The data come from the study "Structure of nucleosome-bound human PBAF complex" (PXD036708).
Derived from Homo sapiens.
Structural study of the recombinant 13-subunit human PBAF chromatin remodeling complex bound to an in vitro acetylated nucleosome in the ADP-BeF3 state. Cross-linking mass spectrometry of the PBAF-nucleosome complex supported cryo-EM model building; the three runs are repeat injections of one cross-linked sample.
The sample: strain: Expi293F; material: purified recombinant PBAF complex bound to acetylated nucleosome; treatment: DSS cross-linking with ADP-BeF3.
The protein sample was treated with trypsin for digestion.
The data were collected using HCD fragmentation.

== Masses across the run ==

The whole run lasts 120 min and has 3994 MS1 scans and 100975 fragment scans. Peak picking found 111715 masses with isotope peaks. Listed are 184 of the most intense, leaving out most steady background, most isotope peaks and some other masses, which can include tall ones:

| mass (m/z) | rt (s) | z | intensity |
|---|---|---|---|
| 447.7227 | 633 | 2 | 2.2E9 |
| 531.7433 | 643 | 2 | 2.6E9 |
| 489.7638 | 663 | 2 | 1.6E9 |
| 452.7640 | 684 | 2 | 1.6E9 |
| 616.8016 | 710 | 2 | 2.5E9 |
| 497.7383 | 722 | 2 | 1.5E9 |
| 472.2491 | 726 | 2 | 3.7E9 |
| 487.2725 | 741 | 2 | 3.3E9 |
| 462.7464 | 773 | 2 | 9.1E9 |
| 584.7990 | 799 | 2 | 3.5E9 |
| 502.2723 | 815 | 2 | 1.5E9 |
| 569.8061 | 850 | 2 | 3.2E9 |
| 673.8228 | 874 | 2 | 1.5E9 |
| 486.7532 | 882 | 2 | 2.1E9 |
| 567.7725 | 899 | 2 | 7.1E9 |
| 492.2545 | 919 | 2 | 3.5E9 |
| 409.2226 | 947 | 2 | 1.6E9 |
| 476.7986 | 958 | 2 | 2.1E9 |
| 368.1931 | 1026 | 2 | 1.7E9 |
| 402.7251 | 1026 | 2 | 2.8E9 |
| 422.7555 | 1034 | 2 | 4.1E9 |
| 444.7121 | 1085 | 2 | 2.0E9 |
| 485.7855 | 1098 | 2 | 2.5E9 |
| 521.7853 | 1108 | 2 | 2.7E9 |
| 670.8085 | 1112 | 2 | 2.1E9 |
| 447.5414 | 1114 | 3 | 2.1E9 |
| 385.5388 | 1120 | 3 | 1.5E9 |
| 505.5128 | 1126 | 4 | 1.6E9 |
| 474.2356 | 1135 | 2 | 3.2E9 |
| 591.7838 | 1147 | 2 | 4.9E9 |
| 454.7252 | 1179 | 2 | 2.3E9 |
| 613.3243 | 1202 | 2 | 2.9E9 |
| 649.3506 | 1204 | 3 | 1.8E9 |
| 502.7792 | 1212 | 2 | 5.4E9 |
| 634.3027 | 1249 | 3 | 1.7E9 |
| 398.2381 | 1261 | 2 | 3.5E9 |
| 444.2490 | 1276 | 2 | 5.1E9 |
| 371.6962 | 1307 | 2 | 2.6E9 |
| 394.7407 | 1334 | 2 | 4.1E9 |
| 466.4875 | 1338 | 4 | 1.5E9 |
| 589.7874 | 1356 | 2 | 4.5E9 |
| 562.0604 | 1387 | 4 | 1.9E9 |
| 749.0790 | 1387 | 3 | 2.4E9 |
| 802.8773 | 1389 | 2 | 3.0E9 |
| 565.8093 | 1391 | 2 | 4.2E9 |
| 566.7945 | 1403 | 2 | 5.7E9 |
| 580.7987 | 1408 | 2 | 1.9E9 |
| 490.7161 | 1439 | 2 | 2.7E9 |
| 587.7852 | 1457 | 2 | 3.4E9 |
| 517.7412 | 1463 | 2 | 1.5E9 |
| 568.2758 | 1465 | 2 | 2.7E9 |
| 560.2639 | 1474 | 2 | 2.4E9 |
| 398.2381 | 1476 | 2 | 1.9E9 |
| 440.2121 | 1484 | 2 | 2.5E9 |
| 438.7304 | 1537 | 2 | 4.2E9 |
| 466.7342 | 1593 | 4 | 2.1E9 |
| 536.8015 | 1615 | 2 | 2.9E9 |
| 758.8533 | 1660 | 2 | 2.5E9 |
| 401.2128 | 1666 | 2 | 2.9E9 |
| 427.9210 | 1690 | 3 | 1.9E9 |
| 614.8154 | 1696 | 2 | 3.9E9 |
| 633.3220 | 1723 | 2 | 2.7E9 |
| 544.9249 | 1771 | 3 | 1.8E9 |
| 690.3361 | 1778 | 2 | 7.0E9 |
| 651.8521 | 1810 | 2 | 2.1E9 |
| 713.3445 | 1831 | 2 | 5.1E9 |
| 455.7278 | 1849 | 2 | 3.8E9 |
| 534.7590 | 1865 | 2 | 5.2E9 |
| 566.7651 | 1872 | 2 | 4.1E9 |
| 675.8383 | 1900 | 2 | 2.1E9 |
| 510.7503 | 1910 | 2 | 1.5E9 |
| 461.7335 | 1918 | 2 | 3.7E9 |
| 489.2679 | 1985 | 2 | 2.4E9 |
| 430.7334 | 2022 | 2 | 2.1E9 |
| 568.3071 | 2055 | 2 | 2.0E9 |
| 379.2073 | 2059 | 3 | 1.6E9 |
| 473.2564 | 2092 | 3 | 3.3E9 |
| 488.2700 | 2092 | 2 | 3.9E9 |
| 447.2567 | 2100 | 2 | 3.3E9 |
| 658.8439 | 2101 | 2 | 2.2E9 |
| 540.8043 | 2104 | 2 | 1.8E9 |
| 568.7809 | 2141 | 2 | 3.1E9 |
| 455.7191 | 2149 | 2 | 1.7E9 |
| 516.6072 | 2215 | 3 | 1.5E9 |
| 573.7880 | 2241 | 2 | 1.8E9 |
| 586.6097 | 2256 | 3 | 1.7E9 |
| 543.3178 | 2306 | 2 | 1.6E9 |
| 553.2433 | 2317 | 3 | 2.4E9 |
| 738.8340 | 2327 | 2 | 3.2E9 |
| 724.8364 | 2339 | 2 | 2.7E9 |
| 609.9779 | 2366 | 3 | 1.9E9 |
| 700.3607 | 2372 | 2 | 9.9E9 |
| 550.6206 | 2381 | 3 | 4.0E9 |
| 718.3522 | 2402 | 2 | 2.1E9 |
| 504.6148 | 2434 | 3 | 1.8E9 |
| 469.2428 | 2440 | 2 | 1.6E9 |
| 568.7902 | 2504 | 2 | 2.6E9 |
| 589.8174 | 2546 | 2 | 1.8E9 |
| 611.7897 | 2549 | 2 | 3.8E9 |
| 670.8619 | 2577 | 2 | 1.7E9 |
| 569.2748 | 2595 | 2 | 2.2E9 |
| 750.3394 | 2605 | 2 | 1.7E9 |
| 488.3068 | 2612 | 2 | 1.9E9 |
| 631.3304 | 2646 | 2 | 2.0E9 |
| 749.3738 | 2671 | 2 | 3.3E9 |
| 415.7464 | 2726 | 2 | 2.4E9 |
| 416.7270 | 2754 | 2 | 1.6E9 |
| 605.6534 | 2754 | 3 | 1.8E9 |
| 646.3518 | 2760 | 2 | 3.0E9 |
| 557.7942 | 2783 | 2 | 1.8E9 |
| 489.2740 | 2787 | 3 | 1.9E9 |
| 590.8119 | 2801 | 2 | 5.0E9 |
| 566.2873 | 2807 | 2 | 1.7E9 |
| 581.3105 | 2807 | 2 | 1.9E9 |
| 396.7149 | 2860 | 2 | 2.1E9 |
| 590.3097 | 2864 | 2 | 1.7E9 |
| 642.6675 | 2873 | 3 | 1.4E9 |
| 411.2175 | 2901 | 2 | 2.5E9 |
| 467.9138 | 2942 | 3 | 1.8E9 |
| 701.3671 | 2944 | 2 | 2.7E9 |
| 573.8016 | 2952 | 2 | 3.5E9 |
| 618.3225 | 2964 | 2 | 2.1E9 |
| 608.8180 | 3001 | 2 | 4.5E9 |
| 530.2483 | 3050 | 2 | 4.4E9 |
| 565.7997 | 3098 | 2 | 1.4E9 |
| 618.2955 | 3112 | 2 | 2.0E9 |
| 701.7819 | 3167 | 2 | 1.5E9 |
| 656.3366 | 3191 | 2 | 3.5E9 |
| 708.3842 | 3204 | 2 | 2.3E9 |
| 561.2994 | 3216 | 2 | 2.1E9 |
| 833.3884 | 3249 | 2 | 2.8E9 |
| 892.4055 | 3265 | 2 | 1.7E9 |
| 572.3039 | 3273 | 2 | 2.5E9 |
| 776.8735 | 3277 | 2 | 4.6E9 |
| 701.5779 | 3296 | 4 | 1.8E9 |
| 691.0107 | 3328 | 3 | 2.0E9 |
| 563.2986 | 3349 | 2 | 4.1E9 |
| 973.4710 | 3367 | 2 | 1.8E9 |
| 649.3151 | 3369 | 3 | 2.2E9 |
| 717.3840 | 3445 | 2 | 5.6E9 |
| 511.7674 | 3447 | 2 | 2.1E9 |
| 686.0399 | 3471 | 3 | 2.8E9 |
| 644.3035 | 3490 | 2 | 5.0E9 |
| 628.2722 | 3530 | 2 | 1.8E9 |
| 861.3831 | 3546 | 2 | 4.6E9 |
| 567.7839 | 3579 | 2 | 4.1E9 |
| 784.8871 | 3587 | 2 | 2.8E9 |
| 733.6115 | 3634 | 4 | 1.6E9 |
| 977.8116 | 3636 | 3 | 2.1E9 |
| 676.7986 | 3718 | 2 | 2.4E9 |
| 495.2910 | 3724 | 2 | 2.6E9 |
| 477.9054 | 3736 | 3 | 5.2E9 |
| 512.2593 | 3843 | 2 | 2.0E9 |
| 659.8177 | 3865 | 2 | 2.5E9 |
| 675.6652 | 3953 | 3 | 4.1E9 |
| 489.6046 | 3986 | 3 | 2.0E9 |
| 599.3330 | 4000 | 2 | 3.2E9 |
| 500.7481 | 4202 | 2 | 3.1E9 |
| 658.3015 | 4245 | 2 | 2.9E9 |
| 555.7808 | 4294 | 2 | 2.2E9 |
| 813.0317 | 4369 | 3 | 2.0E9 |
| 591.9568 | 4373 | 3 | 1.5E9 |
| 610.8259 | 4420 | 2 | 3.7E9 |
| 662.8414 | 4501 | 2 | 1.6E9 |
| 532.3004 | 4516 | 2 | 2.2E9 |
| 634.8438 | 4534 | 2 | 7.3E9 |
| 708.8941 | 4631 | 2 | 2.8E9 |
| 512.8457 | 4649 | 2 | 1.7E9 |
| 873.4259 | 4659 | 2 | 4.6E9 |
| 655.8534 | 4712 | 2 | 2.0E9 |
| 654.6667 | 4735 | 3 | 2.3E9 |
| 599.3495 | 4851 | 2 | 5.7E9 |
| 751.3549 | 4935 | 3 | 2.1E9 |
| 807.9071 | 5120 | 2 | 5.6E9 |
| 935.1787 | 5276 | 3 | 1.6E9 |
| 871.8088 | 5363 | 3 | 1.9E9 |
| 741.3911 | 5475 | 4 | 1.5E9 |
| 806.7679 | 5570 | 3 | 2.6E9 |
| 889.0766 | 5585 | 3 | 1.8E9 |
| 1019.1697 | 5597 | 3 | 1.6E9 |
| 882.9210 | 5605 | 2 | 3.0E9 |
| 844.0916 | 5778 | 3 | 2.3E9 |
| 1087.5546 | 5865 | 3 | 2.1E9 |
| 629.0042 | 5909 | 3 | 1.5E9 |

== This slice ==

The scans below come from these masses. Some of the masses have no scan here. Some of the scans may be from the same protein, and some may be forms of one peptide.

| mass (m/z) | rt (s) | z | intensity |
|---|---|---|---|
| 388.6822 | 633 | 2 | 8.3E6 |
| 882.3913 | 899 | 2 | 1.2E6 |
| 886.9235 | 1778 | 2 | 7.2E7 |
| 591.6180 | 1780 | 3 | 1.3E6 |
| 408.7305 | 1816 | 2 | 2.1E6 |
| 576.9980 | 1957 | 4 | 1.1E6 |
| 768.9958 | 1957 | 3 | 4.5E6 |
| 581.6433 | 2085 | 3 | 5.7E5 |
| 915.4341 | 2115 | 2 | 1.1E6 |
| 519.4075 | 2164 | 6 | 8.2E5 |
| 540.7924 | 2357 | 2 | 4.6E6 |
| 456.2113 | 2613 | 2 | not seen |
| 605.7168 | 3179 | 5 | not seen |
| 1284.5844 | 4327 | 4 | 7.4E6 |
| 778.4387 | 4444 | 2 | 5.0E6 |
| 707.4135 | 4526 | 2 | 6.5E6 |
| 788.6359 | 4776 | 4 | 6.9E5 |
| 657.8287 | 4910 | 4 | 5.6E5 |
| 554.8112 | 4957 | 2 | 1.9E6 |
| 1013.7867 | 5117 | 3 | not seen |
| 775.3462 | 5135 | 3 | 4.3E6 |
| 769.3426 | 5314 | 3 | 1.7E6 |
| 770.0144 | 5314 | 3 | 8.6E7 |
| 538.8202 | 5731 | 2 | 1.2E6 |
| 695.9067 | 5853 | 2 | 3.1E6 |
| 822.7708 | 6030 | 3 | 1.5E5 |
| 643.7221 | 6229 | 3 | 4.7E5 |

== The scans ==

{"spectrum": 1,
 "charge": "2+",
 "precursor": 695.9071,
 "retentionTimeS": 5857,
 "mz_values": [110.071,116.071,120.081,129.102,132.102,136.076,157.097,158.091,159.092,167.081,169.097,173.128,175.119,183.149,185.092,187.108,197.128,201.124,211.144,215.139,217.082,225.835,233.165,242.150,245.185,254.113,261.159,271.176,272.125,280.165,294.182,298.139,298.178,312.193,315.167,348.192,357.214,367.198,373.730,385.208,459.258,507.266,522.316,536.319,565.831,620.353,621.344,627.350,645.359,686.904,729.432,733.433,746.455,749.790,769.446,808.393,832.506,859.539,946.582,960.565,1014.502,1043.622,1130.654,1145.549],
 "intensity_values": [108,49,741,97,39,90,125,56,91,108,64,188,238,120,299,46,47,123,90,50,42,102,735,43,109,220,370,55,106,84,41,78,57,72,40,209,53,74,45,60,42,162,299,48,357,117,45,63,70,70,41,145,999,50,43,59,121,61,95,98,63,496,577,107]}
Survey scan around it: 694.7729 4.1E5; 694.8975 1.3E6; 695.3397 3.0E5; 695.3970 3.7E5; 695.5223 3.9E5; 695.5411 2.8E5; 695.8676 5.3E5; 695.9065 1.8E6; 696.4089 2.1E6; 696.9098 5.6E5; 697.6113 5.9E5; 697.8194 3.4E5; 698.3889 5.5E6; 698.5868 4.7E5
Fragment assignments:
746.455,y6
120.081,Imm-F
233.165,a2
1130.654,y10
1043.622,y9
261.159,b2
565.831,y10++
185.092,int SP
522.316,y9++
175.119,y1
254.113,int SPS-H2O
348.192,b3
173.128,int IS-CO
157.097,int SP-CO
201.124,int IS
183.149,int IP-CO
167.081,int SP-H2O
272.125,int SPS
211.144,int IP
280.165,int ISP-H2O
312.193,int PIT
645.359,b6
686.904,p-H2O++
627.350,b6-H2O
859.539,y7
385.208,int ISPS
298.178,int ISP
158.091,y1-NH3
271.176,y2-NH3
215.139,int IT
536.319,y4
197.128,int IT-H2O
373.730,y6++
459.258,int PITF
294.182,int PIT-H2O
729.432,y6-NH3
Suggested sequence: FISPSIPITFLR
Certainty: 0.99

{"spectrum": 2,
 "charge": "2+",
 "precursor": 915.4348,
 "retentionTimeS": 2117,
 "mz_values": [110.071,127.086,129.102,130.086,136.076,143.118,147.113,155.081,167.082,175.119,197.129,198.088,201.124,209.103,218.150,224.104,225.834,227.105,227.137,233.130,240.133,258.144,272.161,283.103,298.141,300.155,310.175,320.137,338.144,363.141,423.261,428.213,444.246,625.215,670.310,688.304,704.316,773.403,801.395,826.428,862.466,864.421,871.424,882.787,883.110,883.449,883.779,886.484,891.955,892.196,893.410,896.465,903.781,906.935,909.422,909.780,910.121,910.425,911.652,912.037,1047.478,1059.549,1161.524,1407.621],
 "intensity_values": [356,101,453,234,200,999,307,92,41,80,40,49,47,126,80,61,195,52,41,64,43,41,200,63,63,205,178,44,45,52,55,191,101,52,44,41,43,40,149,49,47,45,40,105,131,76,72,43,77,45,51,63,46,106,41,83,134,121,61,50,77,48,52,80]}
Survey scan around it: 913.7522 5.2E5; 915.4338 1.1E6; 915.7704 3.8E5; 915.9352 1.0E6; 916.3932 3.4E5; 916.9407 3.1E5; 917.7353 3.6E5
Fragment assignments:
143.118,a1
129.102,y1-H2O
110.071,Imm-H
147.113,y1
130.086,y1-NH3
300.155,b2
136.076,Imm-Y
272.161,a2
428.213,b3
310.175,y2
910.425,y7
906.935,p-NH3++
1407.621,b11
1047.478,y8
423.261,y3
1161.524,y9
704.316,b11++
Suggested sequence: [Carbamidomethyl]-IEQLQNHENEDIYK
Certainty: 0.65
Lower-ranked matches: IE[Carbamidomethyl]QLQNHENEDIYK (confidence 0.05); anything else (confidence 0.30)
The site of the modification is ambiguous.

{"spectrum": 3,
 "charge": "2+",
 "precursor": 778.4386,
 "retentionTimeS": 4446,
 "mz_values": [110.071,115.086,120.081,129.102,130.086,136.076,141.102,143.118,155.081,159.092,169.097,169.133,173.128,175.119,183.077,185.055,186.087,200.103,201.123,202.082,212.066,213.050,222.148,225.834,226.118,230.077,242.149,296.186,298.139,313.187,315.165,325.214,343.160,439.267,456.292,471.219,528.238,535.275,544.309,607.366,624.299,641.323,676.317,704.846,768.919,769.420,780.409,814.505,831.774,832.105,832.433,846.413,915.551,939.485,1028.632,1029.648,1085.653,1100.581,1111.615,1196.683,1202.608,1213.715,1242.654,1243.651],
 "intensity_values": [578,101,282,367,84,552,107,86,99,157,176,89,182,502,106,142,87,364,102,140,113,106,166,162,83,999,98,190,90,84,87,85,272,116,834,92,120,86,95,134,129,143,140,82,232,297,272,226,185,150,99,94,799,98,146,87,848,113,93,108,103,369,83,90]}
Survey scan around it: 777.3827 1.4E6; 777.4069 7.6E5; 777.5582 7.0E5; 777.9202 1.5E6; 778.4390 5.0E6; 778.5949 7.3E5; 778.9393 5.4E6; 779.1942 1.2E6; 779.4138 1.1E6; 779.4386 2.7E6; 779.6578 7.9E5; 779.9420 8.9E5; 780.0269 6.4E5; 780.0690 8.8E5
Fragment assignments: no ion series assigned
Suggested sequence: unidentified

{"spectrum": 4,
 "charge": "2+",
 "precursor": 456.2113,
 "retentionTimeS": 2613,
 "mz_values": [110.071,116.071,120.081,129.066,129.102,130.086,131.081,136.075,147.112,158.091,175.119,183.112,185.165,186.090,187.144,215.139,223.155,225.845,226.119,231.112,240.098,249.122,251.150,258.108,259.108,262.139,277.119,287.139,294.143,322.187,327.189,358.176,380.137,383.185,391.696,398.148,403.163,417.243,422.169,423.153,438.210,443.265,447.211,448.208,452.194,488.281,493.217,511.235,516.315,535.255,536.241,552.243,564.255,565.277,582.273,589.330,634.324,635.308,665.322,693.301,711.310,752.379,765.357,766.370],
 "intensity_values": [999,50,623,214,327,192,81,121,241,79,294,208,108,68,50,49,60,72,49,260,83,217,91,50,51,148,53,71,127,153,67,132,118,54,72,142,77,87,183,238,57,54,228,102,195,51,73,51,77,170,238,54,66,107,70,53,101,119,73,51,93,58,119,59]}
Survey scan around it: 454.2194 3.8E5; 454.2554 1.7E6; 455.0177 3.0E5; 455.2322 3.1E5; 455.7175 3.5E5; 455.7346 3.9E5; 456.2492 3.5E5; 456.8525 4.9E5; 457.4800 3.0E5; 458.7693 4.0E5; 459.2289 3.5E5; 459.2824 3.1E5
Fragment assignments:
120.081,Imm-F
423.153,y3
536.241,y4
447.211,p-H2O++
249.122,a2
129.066,y1-H2O
358.176,b3-H2O
765.357,b6
635.308,y5
277.119,b2
259.108,b2-H2O
Suggested sequence: EFVLEM[Oxidation]Q
Certainty: 0.55
Lower-ranked matches: anything else (confidence 0.45)

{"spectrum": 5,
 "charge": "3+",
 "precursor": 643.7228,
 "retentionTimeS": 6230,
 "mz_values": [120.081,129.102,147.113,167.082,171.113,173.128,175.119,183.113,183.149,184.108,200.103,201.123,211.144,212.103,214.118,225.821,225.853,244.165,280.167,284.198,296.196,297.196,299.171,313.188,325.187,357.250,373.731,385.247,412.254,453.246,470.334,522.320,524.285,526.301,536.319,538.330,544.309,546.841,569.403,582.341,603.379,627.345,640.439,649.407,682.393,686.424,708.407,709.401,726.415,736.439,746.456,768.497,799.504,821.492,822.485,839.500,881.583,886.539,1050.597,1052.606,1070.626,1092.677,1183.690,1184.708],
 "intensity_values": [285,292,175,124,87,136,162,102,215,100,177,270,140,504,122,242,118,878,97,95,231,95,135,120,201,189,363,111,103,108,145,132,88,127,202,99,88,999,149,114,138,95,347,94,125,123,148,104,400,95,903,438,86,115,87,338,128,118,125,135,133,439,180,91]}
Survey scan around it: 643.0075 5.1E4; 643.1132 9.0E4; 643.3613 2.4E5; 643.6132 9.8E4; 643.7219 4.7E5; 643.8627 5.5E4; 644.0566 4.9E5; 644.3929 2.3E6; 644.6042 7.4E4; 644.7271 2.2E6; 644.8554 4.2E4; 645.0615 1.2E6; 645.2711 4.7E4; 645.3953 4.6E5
Against scan 1, this peptide measures about 538.35 Da heavier. Recurring here: scan 1's y1, y4, y6, y6++ and y9++. Shifted by that mass: scan 1's b2 to 799.504 (b7 here), b3 to 886.539 (b8 here).
Fragment assignments:
746.456,y6
373.731,y6++
120.081,Imm-F
536.319,y4
175.119,y1
1052.606,b10-H2O
1070.626,b10
522.320,y9++
686.424,b6
886.539,b8
821.492,b15++
649.407,y5
799.504,b7
Suggested sequence: KPLLSFISPSIPITFLR
Certainty: 0.99

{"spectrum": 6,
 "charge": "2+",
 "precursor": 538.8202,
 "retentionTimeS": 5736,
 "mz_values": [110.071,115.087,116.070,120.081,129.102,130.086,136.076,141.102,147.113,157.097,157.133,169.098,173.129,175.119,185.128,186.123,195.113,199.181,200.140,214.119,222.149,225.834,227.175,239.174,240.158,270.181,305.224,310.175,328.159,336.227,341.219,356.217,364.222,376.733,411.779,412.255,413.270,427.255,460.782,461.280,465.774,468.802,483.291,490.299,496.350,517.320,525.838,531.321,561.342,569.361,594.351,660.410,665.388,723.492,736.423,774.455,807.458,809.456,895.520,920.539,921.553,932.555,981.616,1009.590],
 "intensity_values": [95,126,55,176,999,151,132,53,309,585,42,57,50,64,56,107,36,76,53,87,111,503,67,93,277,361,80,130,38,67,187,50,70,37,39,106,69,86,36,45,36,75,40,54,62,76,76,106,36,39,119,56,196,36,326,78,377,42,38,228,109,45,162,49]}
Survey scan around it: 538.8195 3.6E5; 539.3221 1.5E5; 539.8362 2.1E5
Fragment assignments:
129.102,a2
157.097,b2
807.458,y7
270.181,b3
736.423,y6
147.113,y1
920.539,y8
665.388,y5
341.219,b4
130.086,y1-NH3
136.076,Imm-Y
412.255,b5
199.181,int IL-CO
227.175,int IL
185.128,int LA
356.217,int ILE
157.133,int LA-CO
460.782,y8++
Suggested sequence: VGLAAYILEK
Certainty: 0.99

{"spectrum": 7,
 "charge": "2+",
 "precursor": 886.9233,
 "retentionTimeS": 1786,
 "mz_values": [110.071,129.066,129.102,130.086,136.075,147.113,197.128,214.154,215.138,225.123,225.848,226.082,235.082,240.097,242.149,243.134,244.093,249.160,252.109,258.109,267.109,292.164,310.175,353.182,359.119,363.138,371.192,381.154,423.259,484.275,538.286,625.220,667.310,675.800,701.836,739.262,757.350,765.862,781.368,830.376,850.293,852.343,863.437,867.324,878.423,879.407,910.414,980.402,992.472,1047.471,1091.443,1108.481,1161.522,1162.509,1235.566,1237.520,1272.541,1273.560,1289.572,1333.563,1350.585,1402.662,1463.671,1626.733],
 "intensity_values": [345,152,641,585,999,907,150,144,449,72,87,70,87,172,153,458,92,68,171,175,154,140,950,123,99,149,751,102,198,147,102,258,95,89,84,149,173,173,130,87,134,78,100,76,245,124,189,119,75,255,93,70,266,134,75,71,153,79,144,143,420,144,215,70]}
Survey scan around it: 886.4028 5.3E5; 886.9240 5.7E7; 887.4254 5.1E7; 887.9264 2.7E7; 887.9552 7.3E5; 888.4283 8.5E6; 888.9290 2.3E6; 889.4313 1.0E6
Fragment assignments:
136.075,Imm-Y
310.175,y2
147.113,y1
371.192,b3
129.102,y1-H2O
130.086,y1-NH3
243.134,b2
215.138,a2
1350.585,b11
110.071,Imm-H
1161.522,y9
1047.471,y8
1463.671,b12
423.259,y3
910.414,y7
258.109,int EQ
765.862,y12++
757.350,y12-NH3++
240.097,int EQ-H2O
252.109,int NH
267.109,int HE
242.149,int QL
1272.541,y10-NH3
484.275,b4
214.154,int QL-CO
1402.662,y11
1289.572,y10
1333.563,b11-NH3
292.164,y2-H2O
781.368,y6
353.182,b3-H2O
538.286,y4
863.437,b7
359.119,int NED
244.093,int EN
675.800,b11++
830.376,y13++
701.836,y11++
992.472,b8
1235.566,b10
225.123,b2-H2O
226.082,int EN-H2O
1626.733,b13
Suggested sequence: IEQLQNHENEDIYK
Certainty: 0.99

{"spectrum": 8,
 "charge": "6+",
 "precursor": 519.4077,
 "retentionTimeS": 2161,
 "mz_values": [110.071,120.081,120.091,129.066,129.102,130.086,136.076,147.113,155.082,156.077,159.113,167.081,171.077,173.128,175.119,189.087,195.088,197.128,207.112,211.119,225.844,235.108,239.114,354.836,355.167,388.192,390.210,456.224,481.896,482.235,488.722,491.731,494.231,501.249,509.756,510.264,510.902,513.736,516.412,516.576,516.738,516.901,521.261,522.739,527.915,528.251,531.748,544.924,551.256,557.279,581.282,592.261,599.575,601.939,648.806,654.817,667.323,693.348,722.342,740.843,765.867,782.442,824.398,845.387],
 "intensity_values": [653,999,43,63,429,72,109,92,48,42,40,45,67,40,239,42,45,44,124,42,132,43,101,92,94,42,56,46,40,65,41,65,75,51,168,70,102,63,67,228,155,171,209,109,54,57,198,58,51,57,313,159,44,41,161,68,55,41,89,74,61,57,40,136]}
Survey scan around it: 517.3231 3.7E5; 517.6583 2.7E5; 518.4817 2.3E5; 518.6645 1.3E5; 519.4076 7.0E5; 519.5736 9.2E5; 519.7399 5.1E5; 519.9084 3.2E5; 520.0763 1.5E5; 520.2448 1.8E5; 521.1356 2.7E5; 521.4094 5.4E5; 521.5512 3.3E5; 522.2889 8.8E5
Fragment assignments:
120.081,Imm-F
110.071,Imm-H
581.282,b11++
175.119,y1
516.576,p-NH3^6
531.748,b10++
516.901,p-NH3^6 13C2
648.806,y13++
592.261,y12++
516.738,p-NH3^6 13C
845.387,y9
207.112,int SF-CO
522.739,b10-H2O++
510.902,y15+++
239.114,b2
354.836,b10+++
722.342,y14++
494.231,b14+++
740.843,b14++
654.817,b12++
516.412,p-H2O^6
171.077,int TS-H2O
491.731,y10++
482.235,y14+++ 13C
765.867,y15++
528.251,b15+++ 13C
557.279,y5
527.915,b15+++
195.088,int HG
235.108,int SF
189.087,int TS
211.119,a2
601.939,y18+++
481.896,y14+++
Suggested sequence: HTMHVGR[Methyl]GGDVFGDTSFLSNHGGSSGSTHR
Certainty: 0.30
Lower-ranked matches: anything else (confidence 0.70)

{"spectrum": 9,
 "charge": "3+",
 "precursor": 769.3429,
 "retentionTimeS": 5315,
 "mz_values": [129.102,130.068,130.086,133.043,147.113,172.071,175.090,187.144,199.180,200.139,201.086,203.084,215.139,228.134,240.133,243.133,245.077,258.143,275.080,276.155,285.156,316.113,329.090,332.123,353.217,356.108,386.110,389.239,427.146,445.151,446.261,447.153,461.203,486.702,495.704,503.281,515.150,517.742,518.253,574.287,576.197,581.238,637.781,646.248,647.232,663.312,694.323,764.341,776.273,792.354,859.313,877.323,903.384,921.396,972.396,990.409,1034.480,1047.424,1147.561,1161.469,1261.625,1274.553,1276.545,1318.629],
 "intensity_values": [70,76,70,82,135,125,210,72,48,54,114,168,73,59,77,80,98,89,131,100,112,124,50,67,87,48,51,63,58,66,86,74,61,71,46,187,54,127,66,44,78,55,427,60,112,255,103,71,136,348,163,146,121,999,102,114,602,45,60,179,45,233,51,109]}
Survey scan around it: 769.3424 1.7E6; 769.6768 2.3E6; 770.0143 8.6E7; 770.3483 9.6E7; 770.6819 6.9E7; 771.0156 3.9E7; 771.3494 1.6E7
Fragment assignments:
921.396,y8
1034.480,y9
792.354,y7
663.312,y6
503.281,y5
147.113,y1
275.080,int C[Carbamidomethyl]GG
517.742,y9++
172.071,int GN
903.384,y8-H2O
201.086,int AE
285.156,int IGN
1318.629,y12
276.155,y2
258.143,y2-H2O
446.261,y4
133.043,Imm-C(cam)
243.133,int IE
130.068,y2-NH3++
215.139,int TI
187.144,int TI-CO
130.086,y1-NH3
129.102,y1-H2O
389.239,y3
461.203,y8++
1147.561,y10
228.134,int NL
427.146,int AED[Dehydrated]E
200.139,int NL-CO
356.108,int ED[Dehydrated]E
574.287,y10++
Suggested sequence: M[Oxidation]AED[Dehydrated]EAETIGNLIEEC[Carbamidomethyl]GGLEK
Certainty: 0.25
Lower-ranked matches: M[Oxidation]AEDEAET[Dehydrated]IGNLIEEC[Carbamidomethyl]GGLEK (confidence 0.25); M[Oxidation]AEDEAE[Dehydrated]TIGNLIEEC[Carbamidomethyl]GGLEK (confidence 0.15); M[Oxidation]AE[Dehydrated]DEAETIGNLIEEC[Carbamidomethyl]GGLEK (confidence 0.15); anything else (confidence 0.20)
The site of the modification is ambiguous.

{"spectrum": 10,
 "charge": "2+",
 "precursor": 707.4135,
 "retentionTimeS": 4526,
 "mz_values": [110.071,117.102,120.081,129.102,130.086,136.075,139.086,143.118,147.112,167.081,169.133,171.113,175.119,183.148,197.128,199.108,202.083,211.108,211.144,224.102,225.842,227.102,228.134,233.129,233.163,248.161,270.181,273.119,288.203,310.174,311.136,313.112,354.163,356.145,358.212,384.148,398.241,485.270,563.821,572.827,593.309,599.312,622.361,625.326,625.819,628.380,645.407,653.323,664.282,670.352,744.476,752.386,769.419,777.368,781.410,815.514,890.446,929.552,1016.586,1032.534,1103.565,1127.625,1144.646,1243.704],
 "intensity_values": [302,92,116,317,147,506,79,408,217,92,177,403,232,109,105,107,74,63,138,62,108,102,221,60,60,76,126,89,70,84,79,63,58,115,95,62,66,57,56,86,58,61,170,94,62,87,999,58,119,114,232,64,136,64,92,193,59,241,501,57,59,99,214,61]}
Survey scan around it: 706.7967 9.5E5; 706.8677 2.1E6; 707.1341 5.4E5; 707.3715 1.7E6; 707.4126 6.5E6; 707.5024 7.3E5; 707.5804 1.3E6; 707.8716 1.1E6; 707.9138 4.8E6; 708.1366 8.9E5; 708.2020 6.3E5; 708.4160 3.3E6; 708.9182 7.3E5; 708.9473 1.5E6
Fragment assignments:
645.407,y5
1016.586,y9
143.118,a2
171.113,b2
929.552,y8
175.119,y1
744.476,y6
228.134,int VQ
1144.646,y10
815.514,y7
169.133,int VP-CO
622.361,y11++
211.144,int PL
769.419,b8
270.181,b3
120.081,Imm-F
670.352,b7
183.148,int PL-CO
197.128,int VP
1127.625,y10-NH3
358.212,int PLF
273.119,int SNA
628.380,y5-NH3
572.827,y10++
202.083,int SN
288.203,y2
398.241,b4
752.386,b8-NH3
599.312,b6
1243.704,y11
653.323,b7-NH3
485.270,b5
563.821,y10-H2O++
Suggested sequence: AVVQSNAVPLFLR
Certainty: 0.99

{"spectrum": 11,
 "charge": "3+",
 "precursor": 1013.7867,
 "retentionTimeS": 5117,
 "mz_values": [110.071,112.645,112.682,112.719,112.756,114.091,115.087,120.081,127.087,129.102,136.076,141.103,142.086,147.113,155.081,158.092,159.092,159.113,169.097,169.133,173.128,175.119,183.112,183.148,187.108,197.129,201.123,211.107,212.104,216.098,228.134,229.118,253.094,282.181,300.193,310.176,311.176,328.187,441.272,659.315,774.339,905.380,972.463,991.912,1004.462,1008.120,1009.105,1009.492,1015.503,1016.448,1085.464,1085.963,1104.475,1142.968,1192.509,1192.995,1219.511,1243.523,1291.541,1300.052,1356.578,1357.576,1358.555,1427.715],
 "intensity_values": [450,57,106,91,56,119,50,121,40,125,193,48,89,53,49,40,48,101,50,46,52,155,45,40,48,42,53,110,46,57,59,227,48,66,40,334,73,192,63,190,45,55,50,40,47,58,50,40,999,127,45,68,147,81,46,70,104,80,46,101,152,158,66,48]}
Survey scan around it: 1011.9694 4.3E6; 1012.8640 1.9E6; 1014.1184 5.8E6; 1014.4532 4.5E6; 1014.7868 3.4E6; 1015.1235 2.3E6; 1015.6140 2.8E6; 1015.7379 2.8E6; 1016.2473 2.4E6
Fragment assignments:
110.071,Imm-H
310.176,b3-H2O
229.118,b2
136.076,Imm-Y
328.187,b3
659.315,y5
1357.576,y11 13C
175.119,y1
1356.578,y11
1104.475,y9
114.091,a1
211.107,b2-H2O
1219.511,y10
1300.052,y22++
159.113,int SV-CO
142.086,b1
1142.968,y19++
1085.963,y18++ 13C
441.272,b4
228.134,int IN
1008.120,p-NH3+++
216.098,int NT
905.380,y7
201.123,a2
169.097,int SV-H2O
187.108,int SV
253.094,int HD
1192.509,y20++
1291.541,y22-NH3++
774.339,y6
1085.464,y18++
300.193,a3
158.092,y1-NH3
Suggested sequence: [Acetyl]-VSVINTVDTSHEDMIHDAQMDYYGTR
Certainty: 0.99

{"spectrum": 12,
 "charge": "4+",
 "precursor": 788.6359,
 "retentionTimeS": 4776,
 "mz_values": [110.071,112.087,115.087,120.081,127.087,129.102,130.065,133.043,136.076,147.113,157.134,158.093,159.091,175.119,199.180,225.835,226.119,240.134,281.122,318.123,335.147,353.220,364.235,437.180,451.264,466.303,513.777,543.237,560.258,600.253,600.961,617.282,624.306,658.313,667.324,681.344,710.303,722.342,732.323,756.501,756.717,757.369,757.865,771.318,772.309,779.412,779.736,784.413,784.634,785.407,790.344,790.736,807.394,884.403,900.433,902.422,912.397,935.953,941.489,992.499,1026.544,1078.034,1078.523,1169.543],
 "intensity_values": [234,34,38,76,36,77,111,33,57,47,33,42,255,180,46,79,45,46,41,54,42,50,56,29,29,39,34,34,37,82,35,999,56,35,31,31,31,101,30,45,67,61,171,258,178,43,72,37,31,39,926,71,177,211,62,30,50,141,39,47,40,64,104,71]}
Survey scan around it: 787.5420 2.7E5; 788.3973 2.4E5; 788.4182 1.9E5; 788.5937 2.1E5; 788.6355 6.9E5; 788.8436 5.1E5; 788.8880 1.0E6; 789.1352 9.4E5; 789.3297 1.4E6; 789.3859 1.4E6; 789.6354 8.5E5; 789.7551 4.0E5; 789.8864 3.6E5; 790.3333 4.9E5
Fragment assignments:
617.282,y5
771.318,y7
159.091,Imm-W
110.071,Imm-H
884.403,y8
175.119,y1
807.394,b14++
757.865,b13++
935.953,b16++
722.342,b12++
600.253,y5-NH3
1169.543,b10-NH3
756.717,b20+++
1078.034,b19++
900.433,b15++
364.235,b3
624.306,b16+++
318.123,y2-NH3
992.499,b17++
199.180,a2
226.119,int PQ
335.147,y2
158.093,y1-NH3
1026.544,b9
560.258,y4
658.313,b11++
112.087,Imm-R-NH3
543.237,y4-NH3
513.777,b9++
133.043,Imm-C(cam)
451.264,b4
Suggested sequence: LLHSPHQNVC[Carbamidomethyl]EQAVWALGNIIGD[Dehydrated]GPQC[Carbamidomethyl]R
Certainty: 0.90

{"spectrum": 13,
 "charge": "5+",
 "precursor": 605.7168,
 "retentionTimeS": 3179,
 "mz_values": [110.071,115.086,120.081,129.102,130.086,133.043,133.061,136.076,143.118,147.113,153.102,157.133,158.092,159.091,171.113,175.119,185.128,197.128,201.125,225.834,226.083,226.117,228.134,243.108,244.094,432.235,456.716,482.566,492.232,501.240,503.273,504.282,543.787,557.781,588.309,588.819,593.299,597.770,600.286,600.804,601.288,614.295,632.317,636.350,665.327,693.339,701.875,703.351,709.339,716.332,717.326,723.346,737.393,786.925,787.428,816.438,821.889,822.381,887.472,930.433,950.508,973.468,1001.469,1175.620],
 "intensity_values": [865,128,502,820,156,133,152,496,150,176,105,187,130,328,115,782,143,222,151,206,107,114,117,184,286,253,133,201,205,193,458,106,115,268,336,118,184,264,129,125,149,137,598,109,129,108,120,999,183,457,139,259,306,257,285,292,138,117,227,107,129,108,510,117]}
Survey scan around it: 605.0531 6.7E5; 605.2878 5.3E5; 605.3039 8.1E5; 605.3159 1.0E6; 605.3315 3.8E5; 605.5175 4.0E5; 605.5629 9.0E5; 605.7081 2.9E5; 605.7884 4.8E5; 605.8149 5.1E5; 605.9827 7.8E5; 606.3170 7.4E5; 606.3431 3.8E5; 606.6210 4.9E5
Fragment assignments:
110.071,Imm-H
175.119,y1
1001.469,y9
557.781,y10++
492.232,y9-H2O++
501.240,y9++
243.108,b2
456.716,y8-H2O++
158.092,y1-NH3
226.083,b2-NH3
930.433,y8
Suggested sequence: QNPGVKNEHRPASALVNPLARGDSPENR with an M+1 precursor
Certainty: 0.55
Lower-ranked matches: anything else (confidence 0.45)

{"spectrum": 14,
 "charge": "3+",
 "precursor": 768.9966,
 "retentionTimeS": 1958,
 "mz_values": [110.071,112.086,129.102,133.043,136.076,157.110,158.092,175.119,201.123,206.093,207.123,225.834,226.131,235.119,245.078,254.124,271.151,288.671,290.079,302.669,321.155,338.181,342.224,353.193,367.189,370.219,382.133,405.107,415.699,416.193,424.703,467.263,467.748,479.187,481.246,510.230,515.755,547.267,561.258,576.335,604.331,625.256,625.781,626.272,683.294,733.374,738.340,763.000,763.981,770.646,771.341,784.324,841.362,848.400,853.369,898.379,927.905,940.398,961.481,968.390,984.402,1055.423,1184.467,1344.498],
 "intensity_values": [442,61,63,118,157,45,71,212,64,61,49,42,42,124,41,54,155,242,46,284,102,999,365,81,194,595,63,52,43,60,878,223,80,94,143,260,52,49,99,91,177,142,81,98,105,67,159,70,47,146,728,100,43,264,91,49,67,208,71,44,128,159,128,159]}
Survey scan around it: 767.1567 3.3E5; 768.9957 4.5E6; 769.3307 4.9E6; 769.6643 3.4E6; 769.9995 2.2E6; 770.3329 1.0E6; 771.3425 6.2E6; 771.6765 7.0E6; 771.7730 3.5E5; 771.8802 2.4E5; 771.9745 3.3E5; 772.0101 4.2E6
Fragment assignments:
338.181,y2
424.703,b7++
370.219,b3
110.071,Imm-H
342.224,a3
302.669,b5++
848.400,b7
510.230,y4
175.119,y1
940.398,y8
367.189,b6++
604.331,b5
738.340,y6
1344.498,y11
1055.423,y9
136.076,Imm-Y
271.151,b2
481.246,b8++
625.256,y5
1184.467,y10
984.402,b17++
235.119,int PH
133.043,Imm-C(cam)
683.294,b11++
321.155,y2-NH3
784.324,b13++
561.258,b9++
479.187,int PHED
576.335,a5
853.369,y7
625.781,b10++
353.193,b3-NH3
961.481,b8
158.092,y1-NH3
763.000,p-H2O+++
733.374,b6
382.133,int HED
112.086,Imm-R-NH3
416.193,b7-NH3++
254.124,b2-NH3
405.107,int C[Carbamidomethyl]ED
898.379,b15++
207.123,int PH-CO
290.079,int C[Carbamidomethyl]E
157.110,y1-H2O
968.390,y16++
415.699,b7-H2O++
245.078,int ED
Suggested sequence: RNVPHEDIC[Carbamidomethyl]EDSDIDGDYR
Certainty: 0.99

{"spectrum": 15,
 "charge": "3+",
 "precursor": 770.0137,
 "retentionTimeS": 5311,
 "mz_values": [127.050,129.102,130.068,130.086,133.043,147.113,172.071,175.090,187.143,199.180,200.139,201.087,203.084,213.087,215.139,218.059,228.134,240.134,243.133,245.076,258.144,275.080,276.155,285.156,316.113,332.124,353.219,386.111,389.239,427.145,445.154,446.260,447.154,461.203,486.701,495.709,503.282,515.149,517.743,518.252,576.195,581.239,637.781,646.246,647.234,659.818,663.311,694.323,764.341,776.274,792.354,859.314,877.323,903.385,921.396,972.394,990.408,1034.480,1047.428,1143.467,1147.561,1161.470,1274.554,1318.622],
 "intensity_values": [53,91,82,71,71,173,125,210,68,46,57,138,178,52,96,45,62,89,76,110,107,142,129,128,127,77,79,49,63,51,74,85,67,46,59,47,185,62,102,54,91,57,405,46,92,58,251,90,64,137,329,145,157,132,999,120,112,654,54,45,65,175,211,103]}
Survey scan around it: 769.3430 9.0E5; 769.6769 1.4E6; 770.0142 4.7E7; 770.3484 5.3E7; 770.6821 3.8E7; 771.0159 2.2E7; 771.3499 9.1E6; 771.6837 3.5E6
Fragment assignments:
921.396,y8
1034.480,y9
792.354,y7
663.311,y6
1274.554,b12
175.090,a2
503.282,y5
203.084,b2
1161.470,b11
147.113,y1
877.323,b8
859.314,b8-H2O
275.080,int C[Carbamidomethyl]GG
201.087,int AE
776.274,b7
903.385,y8-H2O
276.155,y2
285.156,int IGN
316.113,int AED
172.071,int GN
972.394,b9-H2O
990.408,b9
245.076,int ED
258.144,y2-H2O
1318.622,y12
517.743,y9++
215.139,int TI
647.234,b6
129.102,y1-H2O
576.195,b5
446.260,y4
130.068,y2-NH3++
332.124,b3
243.133,int IE
445.154,int AEDE
130.086,y1-NH3
133.043,Imm-C(cam)
187.143,int TI-CO
447.154,b4
1147.561,y10
764.341,p-NH3+++
389.239,y3
228.134,int NL
659.818,y12++
200.139,int NL-CO
1047.428,b10
461.203,y8++
1143.467,b11-H2O
218.059,int C[Carbamidomethyl]G
Suggested sequence: MAEDEAETIGNLIEEC[Carbamidomethyl]GGLEK
Certainty: 0.99

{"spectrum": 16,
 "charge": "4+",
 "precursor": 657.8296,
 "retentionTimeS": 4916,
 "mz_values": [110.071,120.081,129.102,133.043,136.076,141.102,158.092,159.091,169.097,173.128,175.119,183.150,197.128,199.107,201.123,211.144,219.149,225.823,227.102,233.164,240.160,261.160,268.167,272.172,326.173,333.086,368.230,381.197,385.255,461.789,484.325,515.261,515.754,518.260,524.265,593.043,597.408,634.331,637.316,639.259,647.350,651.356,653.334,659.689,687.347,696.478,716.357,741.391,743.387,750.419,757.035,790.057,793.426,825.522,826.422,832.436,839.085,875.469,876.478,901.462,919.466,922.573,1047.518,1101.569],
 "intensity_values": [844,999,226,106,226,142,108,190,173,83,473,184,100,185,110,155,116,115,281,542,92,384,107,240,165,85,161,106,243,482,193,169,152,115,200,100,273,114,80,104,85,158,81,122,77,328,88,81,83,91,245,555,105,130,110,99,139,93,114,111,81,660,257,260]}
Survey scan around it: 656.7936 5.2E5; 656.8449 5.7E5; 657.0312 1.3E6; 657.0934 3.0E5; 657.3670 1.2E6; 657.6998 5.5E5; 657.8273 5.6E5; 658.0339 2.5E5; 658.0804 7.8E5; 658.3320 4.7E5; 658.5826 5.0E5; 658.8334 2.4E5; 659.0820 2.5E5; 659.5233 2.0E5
Fragment assignments:
120.081,Imm-F
110.071,Imm-H
790.057,y20+++
233.164,a2
175.119,y1
261.160,b2
1101.569,y9
757.035,y19+++
159.091,Imm-W
839.085,y21+++
634.331,y5
826.422,y14++
158.092,y1-NH3
133.043,Imm-C(cam)
875.469,y7
333.086,int N[Deamidated]GC[Carbamidomethyl]
653.334,p-H2O++++
741.391,y12++
Suggested sequence: IFVN[Deamidated]GC[Carbamidomethyl]WVGIHKDPEQLMNTLR
Certainty: 0.80
Lower-ranked matches: anything else (confidence 0.20)

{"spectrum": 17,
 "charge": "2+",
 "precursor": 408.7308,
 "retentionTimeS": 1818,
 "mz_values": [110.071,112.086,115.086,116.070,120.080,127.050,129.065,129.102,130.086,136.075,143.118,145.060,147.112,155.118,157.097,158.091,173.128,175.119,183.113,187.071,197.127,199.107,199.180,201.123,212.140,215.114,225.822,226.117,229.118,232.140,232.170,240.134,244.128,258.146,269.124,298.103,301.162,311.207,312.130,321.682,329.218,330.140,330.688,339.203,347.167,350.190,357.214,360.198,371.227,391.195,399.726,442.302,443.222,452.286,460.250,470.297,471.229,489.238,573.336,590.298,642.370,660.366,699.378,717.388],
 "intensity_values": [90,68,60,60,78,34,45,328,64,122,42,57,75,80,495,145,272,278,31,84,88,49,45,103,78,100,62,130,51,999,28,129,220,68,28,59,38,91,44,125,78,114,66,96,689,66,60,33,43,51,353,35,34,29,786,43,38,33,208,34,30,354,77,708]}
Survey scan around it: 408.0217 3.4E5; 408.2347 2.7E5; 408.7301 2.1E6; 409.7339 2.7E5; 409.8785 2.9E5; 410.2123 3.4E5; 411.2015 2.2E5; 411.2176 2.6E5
Fragment assignments:
460.250,y4
717.388,y7
347.167,y3
157.097,b2
660.366,y6
399.726,p-H2O++
129.102,a2
175.119,y1
173.128,int SL-CO
244.128,b3
573.336,y5
158.091,y1-NH3
226.117,b3-H2O
240.134,int GSL-H2O
321.682,y6-H2O++
330.140,y3-NH3
201.123,int SL
339.203,b4-H2O
329.218,a4
699.378,y7-H2O
258.146,int GSL
112.086,Imm-R-NH3
350.190,y7-H2O++
330.688,y6++
357.214,b4
145.060,int GS
371.227,int GSLL
470.297,b5
442.302,a5
443.222,y4-NH3
127.050,int GS-H2O
183.113,int SL-H2O
452.286,b5-H2O
Suggested sequence: VGSLLGDR
Certainty: 0.98

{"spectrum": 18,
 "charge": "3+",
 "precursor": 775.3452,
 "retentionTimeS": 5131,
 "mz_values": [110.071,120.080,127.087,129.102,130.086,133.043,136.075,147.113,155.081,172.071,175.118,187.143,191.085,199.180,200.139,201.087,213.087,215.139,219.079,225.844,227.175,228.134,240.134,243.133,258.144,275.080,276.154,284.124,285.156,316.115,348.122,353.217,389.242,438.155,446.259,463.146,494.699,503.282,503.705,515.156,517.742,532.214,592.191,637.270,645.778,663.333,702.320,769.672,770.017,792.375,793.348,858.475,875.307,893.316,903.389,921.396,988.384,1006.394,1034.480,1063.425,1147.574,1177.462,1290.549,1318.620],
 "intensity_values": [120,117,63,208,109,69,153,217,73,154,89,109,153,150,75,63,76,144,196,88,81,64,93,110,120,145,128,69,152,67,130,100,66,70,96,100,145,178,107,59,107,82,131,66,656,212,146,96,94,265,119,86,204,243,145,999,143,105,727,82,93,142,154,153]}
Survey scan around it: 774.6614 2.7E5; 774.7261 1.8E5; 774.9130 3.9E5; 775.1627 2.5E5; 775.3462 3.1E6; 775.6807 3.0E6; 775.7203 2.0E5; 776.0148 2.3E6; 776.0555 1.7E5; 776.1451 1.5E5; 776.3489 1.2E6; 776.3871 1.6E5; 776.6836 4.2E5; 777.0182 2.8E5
Against scan 15, this peptide measures about 15.99 Da heavier. Recurring here: scan 15's y3, y4, y5, y8, y9, y9++, y10 and y12. Shifted by that mass: that scan's b2 to 219.079, b3 to 348.122, b4 to 463.146, b5 to 592.191, b8 to 893.316.
Fragment assignments:
921.396,y8
1034.480,y9
893.316,b8
147.113,y1
129.102,y1-H2O
875.307,b8-H2O
219.079,b2
503.282,y5
1290.549,b12
172.071,int GN
191.085,a2
1318.620,y12
285.156,int IGN
199.180,int LI-CO
903.389,y8-H2O
275.080,int C[Carbamidomethyl]GG
215.139,int TI
988.384,b9-H2O
1177.462,b11
592.191,b5
348.122,b3
276.154,y2
258.144,y2-H2O
243.133,int IE
130.086,y1-NH3
187.143,int TI-CO
517.742,y9++
1006.394,b9
463.146,b4
446.259,y4
769.672,p-NH3+++
1147.574,y10
1063.425,b10
227.175,int LI
200.139,int NL-CO
155.081,b2-CH4SO
133.043,Imm-C(cam)
284.124,b3-CH4SO
316.115,int AED
389.242,y3
228.134,int NL
201.087,int AE
Suggested sequence: M[Oxidation]AEDEAETIGNLIEEC[Carbamidomethyl]GGLEK
Certainty: 0.99

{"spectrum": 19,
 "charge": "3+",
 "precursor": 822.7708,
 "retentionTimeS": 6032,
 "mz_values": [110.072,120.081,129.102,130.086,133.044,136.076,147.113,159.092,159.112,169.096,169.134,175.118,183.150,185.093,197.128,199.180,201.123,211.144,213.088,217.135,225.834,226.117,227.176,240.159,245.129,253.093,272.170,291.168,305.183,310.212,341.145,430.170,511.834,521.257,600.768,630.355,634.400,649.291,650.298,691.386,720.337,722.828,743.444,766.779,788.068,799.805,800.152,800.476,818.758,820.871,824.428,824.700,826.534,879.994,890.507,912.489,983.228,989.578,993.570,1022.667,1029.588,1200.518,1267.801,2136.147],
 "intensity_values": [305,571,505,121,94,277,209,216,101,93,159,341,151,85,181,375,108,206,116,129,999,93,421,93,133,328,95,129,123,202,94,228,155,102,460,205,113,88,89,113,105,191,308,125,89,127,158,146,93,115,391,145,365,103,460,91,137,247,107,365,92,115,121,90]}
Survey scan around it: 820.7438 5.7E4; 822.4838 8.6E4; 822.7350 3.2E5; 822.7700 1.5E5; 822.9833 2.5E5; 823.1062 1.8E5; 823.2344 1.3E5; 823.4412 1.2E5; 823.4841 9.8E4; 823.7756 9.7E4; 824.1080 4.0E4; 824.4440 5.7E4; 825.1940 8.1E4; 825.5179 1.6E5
Fragment assignments:
120.081,Imm-F
129.102,y1-H2O
600.768,b10++
826.534,y8
1022.667,y10
253.093,b2
110.072,Imm-H
430.170,b7++
147.113,y1
310.212,int VPL
722.828,b12++
511.834,y10++
291.168,y3
130.086,y1-NH3
1200.518,b10
341.145,int PQD
649.291,b11++
Suggested sequence: DHPQDHELIDPFPVPLVIIGSK
Certainty: 0.90

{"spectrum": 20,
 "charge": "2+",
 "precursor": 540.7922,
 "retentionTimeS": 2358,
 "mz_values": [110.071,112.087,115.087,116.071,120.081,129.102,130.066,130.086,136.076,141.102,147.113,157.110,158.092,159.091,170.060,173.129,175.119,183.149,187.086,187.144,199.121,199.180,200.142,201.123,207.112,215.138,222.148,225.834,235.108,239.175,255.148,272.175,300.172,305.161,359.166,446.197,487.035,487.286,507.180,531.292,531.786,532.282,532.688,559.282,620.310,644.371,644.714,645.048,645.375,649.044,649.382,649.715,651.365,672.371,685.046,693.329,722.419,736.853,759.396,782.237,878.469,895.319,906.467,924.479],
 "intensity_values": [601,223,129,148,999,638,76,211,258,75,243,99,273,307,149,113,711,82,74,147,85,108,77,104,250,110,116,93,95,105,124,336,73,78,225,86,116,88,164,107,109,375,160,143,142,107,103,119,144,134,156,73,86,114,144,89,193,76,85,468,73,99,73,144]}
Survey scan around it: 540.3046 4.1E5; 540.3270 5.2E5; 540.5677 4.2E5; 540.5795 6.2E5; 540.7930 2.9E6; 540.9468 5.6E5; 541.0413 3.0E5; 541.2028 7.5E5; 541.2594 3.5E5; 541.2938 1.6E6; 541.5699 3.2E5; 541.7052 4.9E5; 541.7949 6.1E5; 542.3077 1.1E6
Fragment assignments:
120.081,Imm-F
175.119,y1
532.282,p-NH3++
158.092,y1-NH3
359.166,b3
112.087,Imm-R-NH3
722.419,y6
924.479,y8
559.282,b5
672.371,b6
531.786,p-H2O++
644.371,a6
531.292,a5
157.110,y1-H2O
446.197,b4
759.396,b7
305.161,y2-NH3
878.469,a8
906.467,b8
Suggested sequence: RSDSLLSFR
Certainty: 0.99

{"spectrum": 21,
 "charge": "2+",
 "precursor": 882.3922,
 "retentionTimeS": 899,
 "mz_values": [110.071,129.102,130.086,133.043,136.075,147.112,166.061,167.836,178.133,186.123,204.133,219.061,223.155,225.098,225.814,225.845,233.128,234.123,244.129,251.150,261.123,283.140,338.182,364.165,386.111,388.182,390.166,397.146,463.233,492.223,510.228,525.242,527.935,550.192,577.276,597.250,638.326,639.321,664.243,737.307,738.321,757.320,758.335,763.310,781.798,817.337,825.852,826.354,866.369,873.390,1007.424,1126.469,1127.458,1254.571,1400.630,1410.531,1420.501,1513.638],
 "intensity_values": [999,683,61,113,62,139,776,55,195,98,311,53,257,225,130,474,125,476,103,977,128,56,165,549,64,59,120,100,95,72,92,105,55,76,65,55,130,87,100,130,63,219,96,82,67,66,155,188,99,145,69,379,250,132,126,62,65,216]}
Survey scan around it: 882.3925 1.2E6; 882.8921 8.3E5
Fragment assignments:
110.071,Imm-H
251.150,b2
129.102,y1-H2O
364.165,y3
1126.469,y9
204.133,y2
223.155,a2
225.098,int HS
757.320,y13++
1513.638,y13
826.354,y14++ 13C
338.182,b3
825.852,y14++
873.390,p-H2O++
147.112,y1
1254.571,y10
737.307,y6
638.326,b6
261.123,int PY
1400.630,b12
233.128,int PY-CO
390.166,int PYE
133.043,Imm-C(cam)
244.129,int DK
397.146,int HSGD
664.243,int PYEC[Carbamidomethyl]N
186.123,y2-H2O
463.233,y4
510.228,b5
763.310,int PYEC[Carbamidomethyl]NV
492.223,b5-H2O
817.337,y14-NH3++
577.276,y5
136.075,Imm-Y
130.086,y1-NH3
388.182,int SGDK
Suggested sequence: IHSGDKPYEC[Carbamidomethyl]NVC[Carbamidomethyl]GK
Certainty: 0.99

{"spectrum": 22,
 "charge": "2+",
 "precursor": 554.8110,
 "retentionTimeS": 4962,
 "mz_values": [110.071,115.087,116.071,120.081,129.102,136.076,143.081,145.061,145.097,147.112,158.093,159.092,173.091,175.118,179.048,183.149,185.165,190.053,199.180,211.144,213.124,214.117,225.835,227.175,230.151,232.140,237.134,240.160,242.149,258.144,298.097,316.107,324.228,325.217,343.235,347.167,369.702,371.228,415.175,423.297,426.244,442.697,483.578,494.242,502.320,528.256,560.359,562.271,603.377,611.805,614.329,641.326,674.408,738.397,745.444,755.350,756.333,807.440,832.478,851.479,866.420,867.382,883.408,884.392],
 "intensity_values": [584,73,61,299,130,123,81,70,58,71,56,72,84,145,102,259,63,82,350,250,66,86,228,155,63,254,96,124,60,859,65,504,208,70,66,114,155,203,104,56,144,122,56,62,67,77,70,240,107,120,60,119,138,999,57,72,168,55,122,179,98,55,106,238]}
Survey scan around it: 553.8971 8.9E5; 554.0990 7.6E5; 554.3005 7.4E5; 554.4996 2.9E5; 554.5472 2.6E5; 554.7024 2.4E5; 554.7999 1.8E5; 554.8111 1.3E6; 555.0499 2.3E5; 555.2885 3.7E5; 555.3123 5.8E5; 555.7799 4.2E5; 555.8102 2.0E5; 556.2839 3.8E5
Fragment assignments:
738.397,y6
258.144,b3
110.071,Imm-H
316.107,y2
199.180,int IL-CO
183.149,int LP-CO
211.144,int LP
324.228,int ILP
371.228,b4
851.479,y7
227.175,int IL
369.702,y6++
426.244,y7++
415.175,y3
179.048,y1
237.134,int VH
528.256,y4
560.359,int PILVH
145.061,b2
343.235,a4
298.097,y2-H2O
230.151,a3
423.297,int PILV
Suggested sequence: SGILPILVHC[Carbamidomethyl]
Certainty: 0.99

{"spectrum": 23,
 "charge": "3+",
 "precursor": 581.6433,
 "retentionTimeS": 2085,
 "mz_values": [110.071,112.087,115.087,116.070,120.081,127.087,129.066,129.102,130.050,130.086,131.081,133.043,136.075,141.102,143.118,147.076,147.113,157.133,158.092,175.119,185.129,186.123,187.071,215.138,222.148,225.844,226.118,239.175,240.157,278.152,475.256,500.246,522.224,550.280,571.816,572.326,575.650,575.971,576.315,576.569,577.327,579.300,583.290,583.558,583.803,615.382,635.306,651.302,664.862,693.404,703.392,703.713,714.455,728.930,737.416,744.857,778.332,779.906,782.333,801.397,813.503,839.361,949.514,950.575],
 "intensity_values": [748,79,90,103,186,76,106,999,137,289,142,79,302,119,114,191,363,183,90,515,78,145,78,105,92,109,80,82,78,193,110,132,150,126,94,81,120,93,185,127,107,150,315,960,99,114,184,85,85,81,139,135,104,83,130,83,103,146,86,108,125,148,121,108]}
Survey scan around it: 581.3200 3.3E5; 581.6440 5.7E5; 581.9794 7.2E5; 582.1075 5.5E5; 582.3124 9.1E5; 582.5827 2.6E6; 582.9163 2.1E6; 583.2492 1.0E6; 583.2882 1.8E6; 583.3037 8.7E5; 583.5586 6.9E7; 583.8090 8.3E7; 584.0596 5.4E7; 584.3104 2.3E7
Fragment assignments:
175.119,y1
157.133,a2
779.906,y15++
186.123,y3++
813.503,y8
575.650,p-H2O+++
575.971,p-NH3+++
158.092,y1-NH3
664.862,y13++
133.043,Imm-C(cam)
112.087,Imm-R-NH3
185.129,b2
Suggested sequence: ALTEC[Carbamidomethyl]QGAVGLGSKPVR
Certainty: 0.35
Lower-ranked matches: anything else (confidence 0.65)

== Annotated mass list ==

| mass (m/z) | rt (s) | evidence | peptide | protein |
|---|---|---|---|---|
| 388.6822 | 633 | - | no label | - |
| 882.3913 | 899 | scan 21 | IHSGDKPYEC[Carbamidomethyl]NVC[Carbamidomethyl]GK | ZNF146 |
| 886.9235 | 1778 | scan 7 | IEQLQNHENEDIYK | KPNA4 |
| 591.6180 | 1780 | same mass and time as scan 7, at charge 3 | IEQLQNHENEDIYK | KPNA4 |
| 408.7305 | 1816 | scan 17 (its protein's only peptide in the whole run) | VGSLLGDR | GOSR2 (rests on one peptide) |
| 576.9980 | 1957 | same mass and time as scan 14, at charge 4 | RNVPHEDIC[Carbamidomethyl]EDSDIDGDYR | KPNA4 |
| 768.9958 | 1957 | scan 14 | RNVPHEDIC[Carbamidomethyl]EDSDIDGDYR | KPNA4 |
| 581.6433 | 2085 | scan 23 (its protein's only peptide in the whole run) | ALTEC[Carbamidomethyl]QGAVGLGSKPVR (only a guess) | TRNAU1AP, if the peptide is right (rests on one peptide) |
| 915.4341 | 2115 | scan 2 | [Carbamidomethyl]-IEQLQNHENEDIYK (uncertain) | KPNA4, if the peptide is right |
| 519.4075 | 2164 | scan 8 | HTMHVGR[Methyl]GGDVFGDTSFLSNHGGSSGSTHR (only a guess) | CDC42EP1, if the peptide is right |
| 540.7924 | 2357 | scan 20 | RSDSLLSFR | CDC42EP1 |
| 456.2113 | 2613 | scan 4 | EFVLEM[Oxidation]Q (uncertain) | PXDN, if the peptide is right |
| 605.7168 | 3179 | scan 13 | QNPGVKNEHRPASALVNPLARGDSPENR with an M+1 precursor (uncertain) | SEC16A, if the peptide is right |
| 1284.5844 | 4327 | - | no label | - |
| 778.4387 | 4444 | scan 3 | no label | - |
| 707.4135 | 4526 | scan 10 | AVVQSNAVPLFLR | KPNA4 (or a close relative) |
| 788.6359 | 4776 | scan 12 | LLHSPHQNVC[Carbamidomethyl]EQAVWALGNIIGD[Dehydrated]GPQC[Carbamidomethyl]R | KPNA4 |
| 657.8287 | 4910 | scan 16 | IFVN[Deamidated]GC[Carbamidomethyl]WVGIHKDPEQLMNTLR (uncertain) | POLR2B, if the peptide is right |
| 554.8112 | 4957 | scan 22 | SGILPILVHC[Carbamidomethyl] | KPNA4 |
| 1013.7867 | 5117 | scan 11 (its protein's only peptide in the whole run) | [Acetyl]-VSVINTVDTSHEDMIHDAQMDYYGTR | SEC13 (rests on one peptide) |
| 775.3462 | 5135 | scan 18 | M[Oxidation]AEDEAETIGNLIEEC[Carbamidomethyl]GGLEK | KPNA4 |
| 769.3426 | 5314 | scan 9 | M[Oxidation]AED[Dehydrated]EAETIGNLIEEC[Carbamidomethyl]GGLEK (only a guess) | KPNA4, if the peptide is right |
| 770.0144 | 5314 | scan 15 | MAEDEAETIGNLIEEC[Carbamidomethyl]GGLEK | KPNA4 |
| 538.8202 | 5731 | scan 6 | VGLAAYILEK | EPHX1 |
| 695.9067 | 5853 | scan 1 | FISPSIPITFLR | KPNA4 (or a close relative) |
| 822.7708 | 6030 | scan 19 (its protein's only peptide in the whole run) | DHPQDHELIDPFPVPLVIIGSK | DYNC2LI1 (rests on one peptide) |
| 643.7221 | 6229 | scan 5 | KPLLSFISPSIPITFLR | KPNA4 (or a close relative) |

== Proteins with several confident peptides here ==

- Scans 1, 5, 7, 10, 12, 14, 15, 18 and 22: 8 peptides of Importin subunit alpha-3 (KPNA4, O00629). These scans cover residues 49-67, 113-122, 152-192, 202-218 and 441-475 of its 521 residues. 3 of the peptides could also come from a close relative. Scans 2 and 9 may belong here too.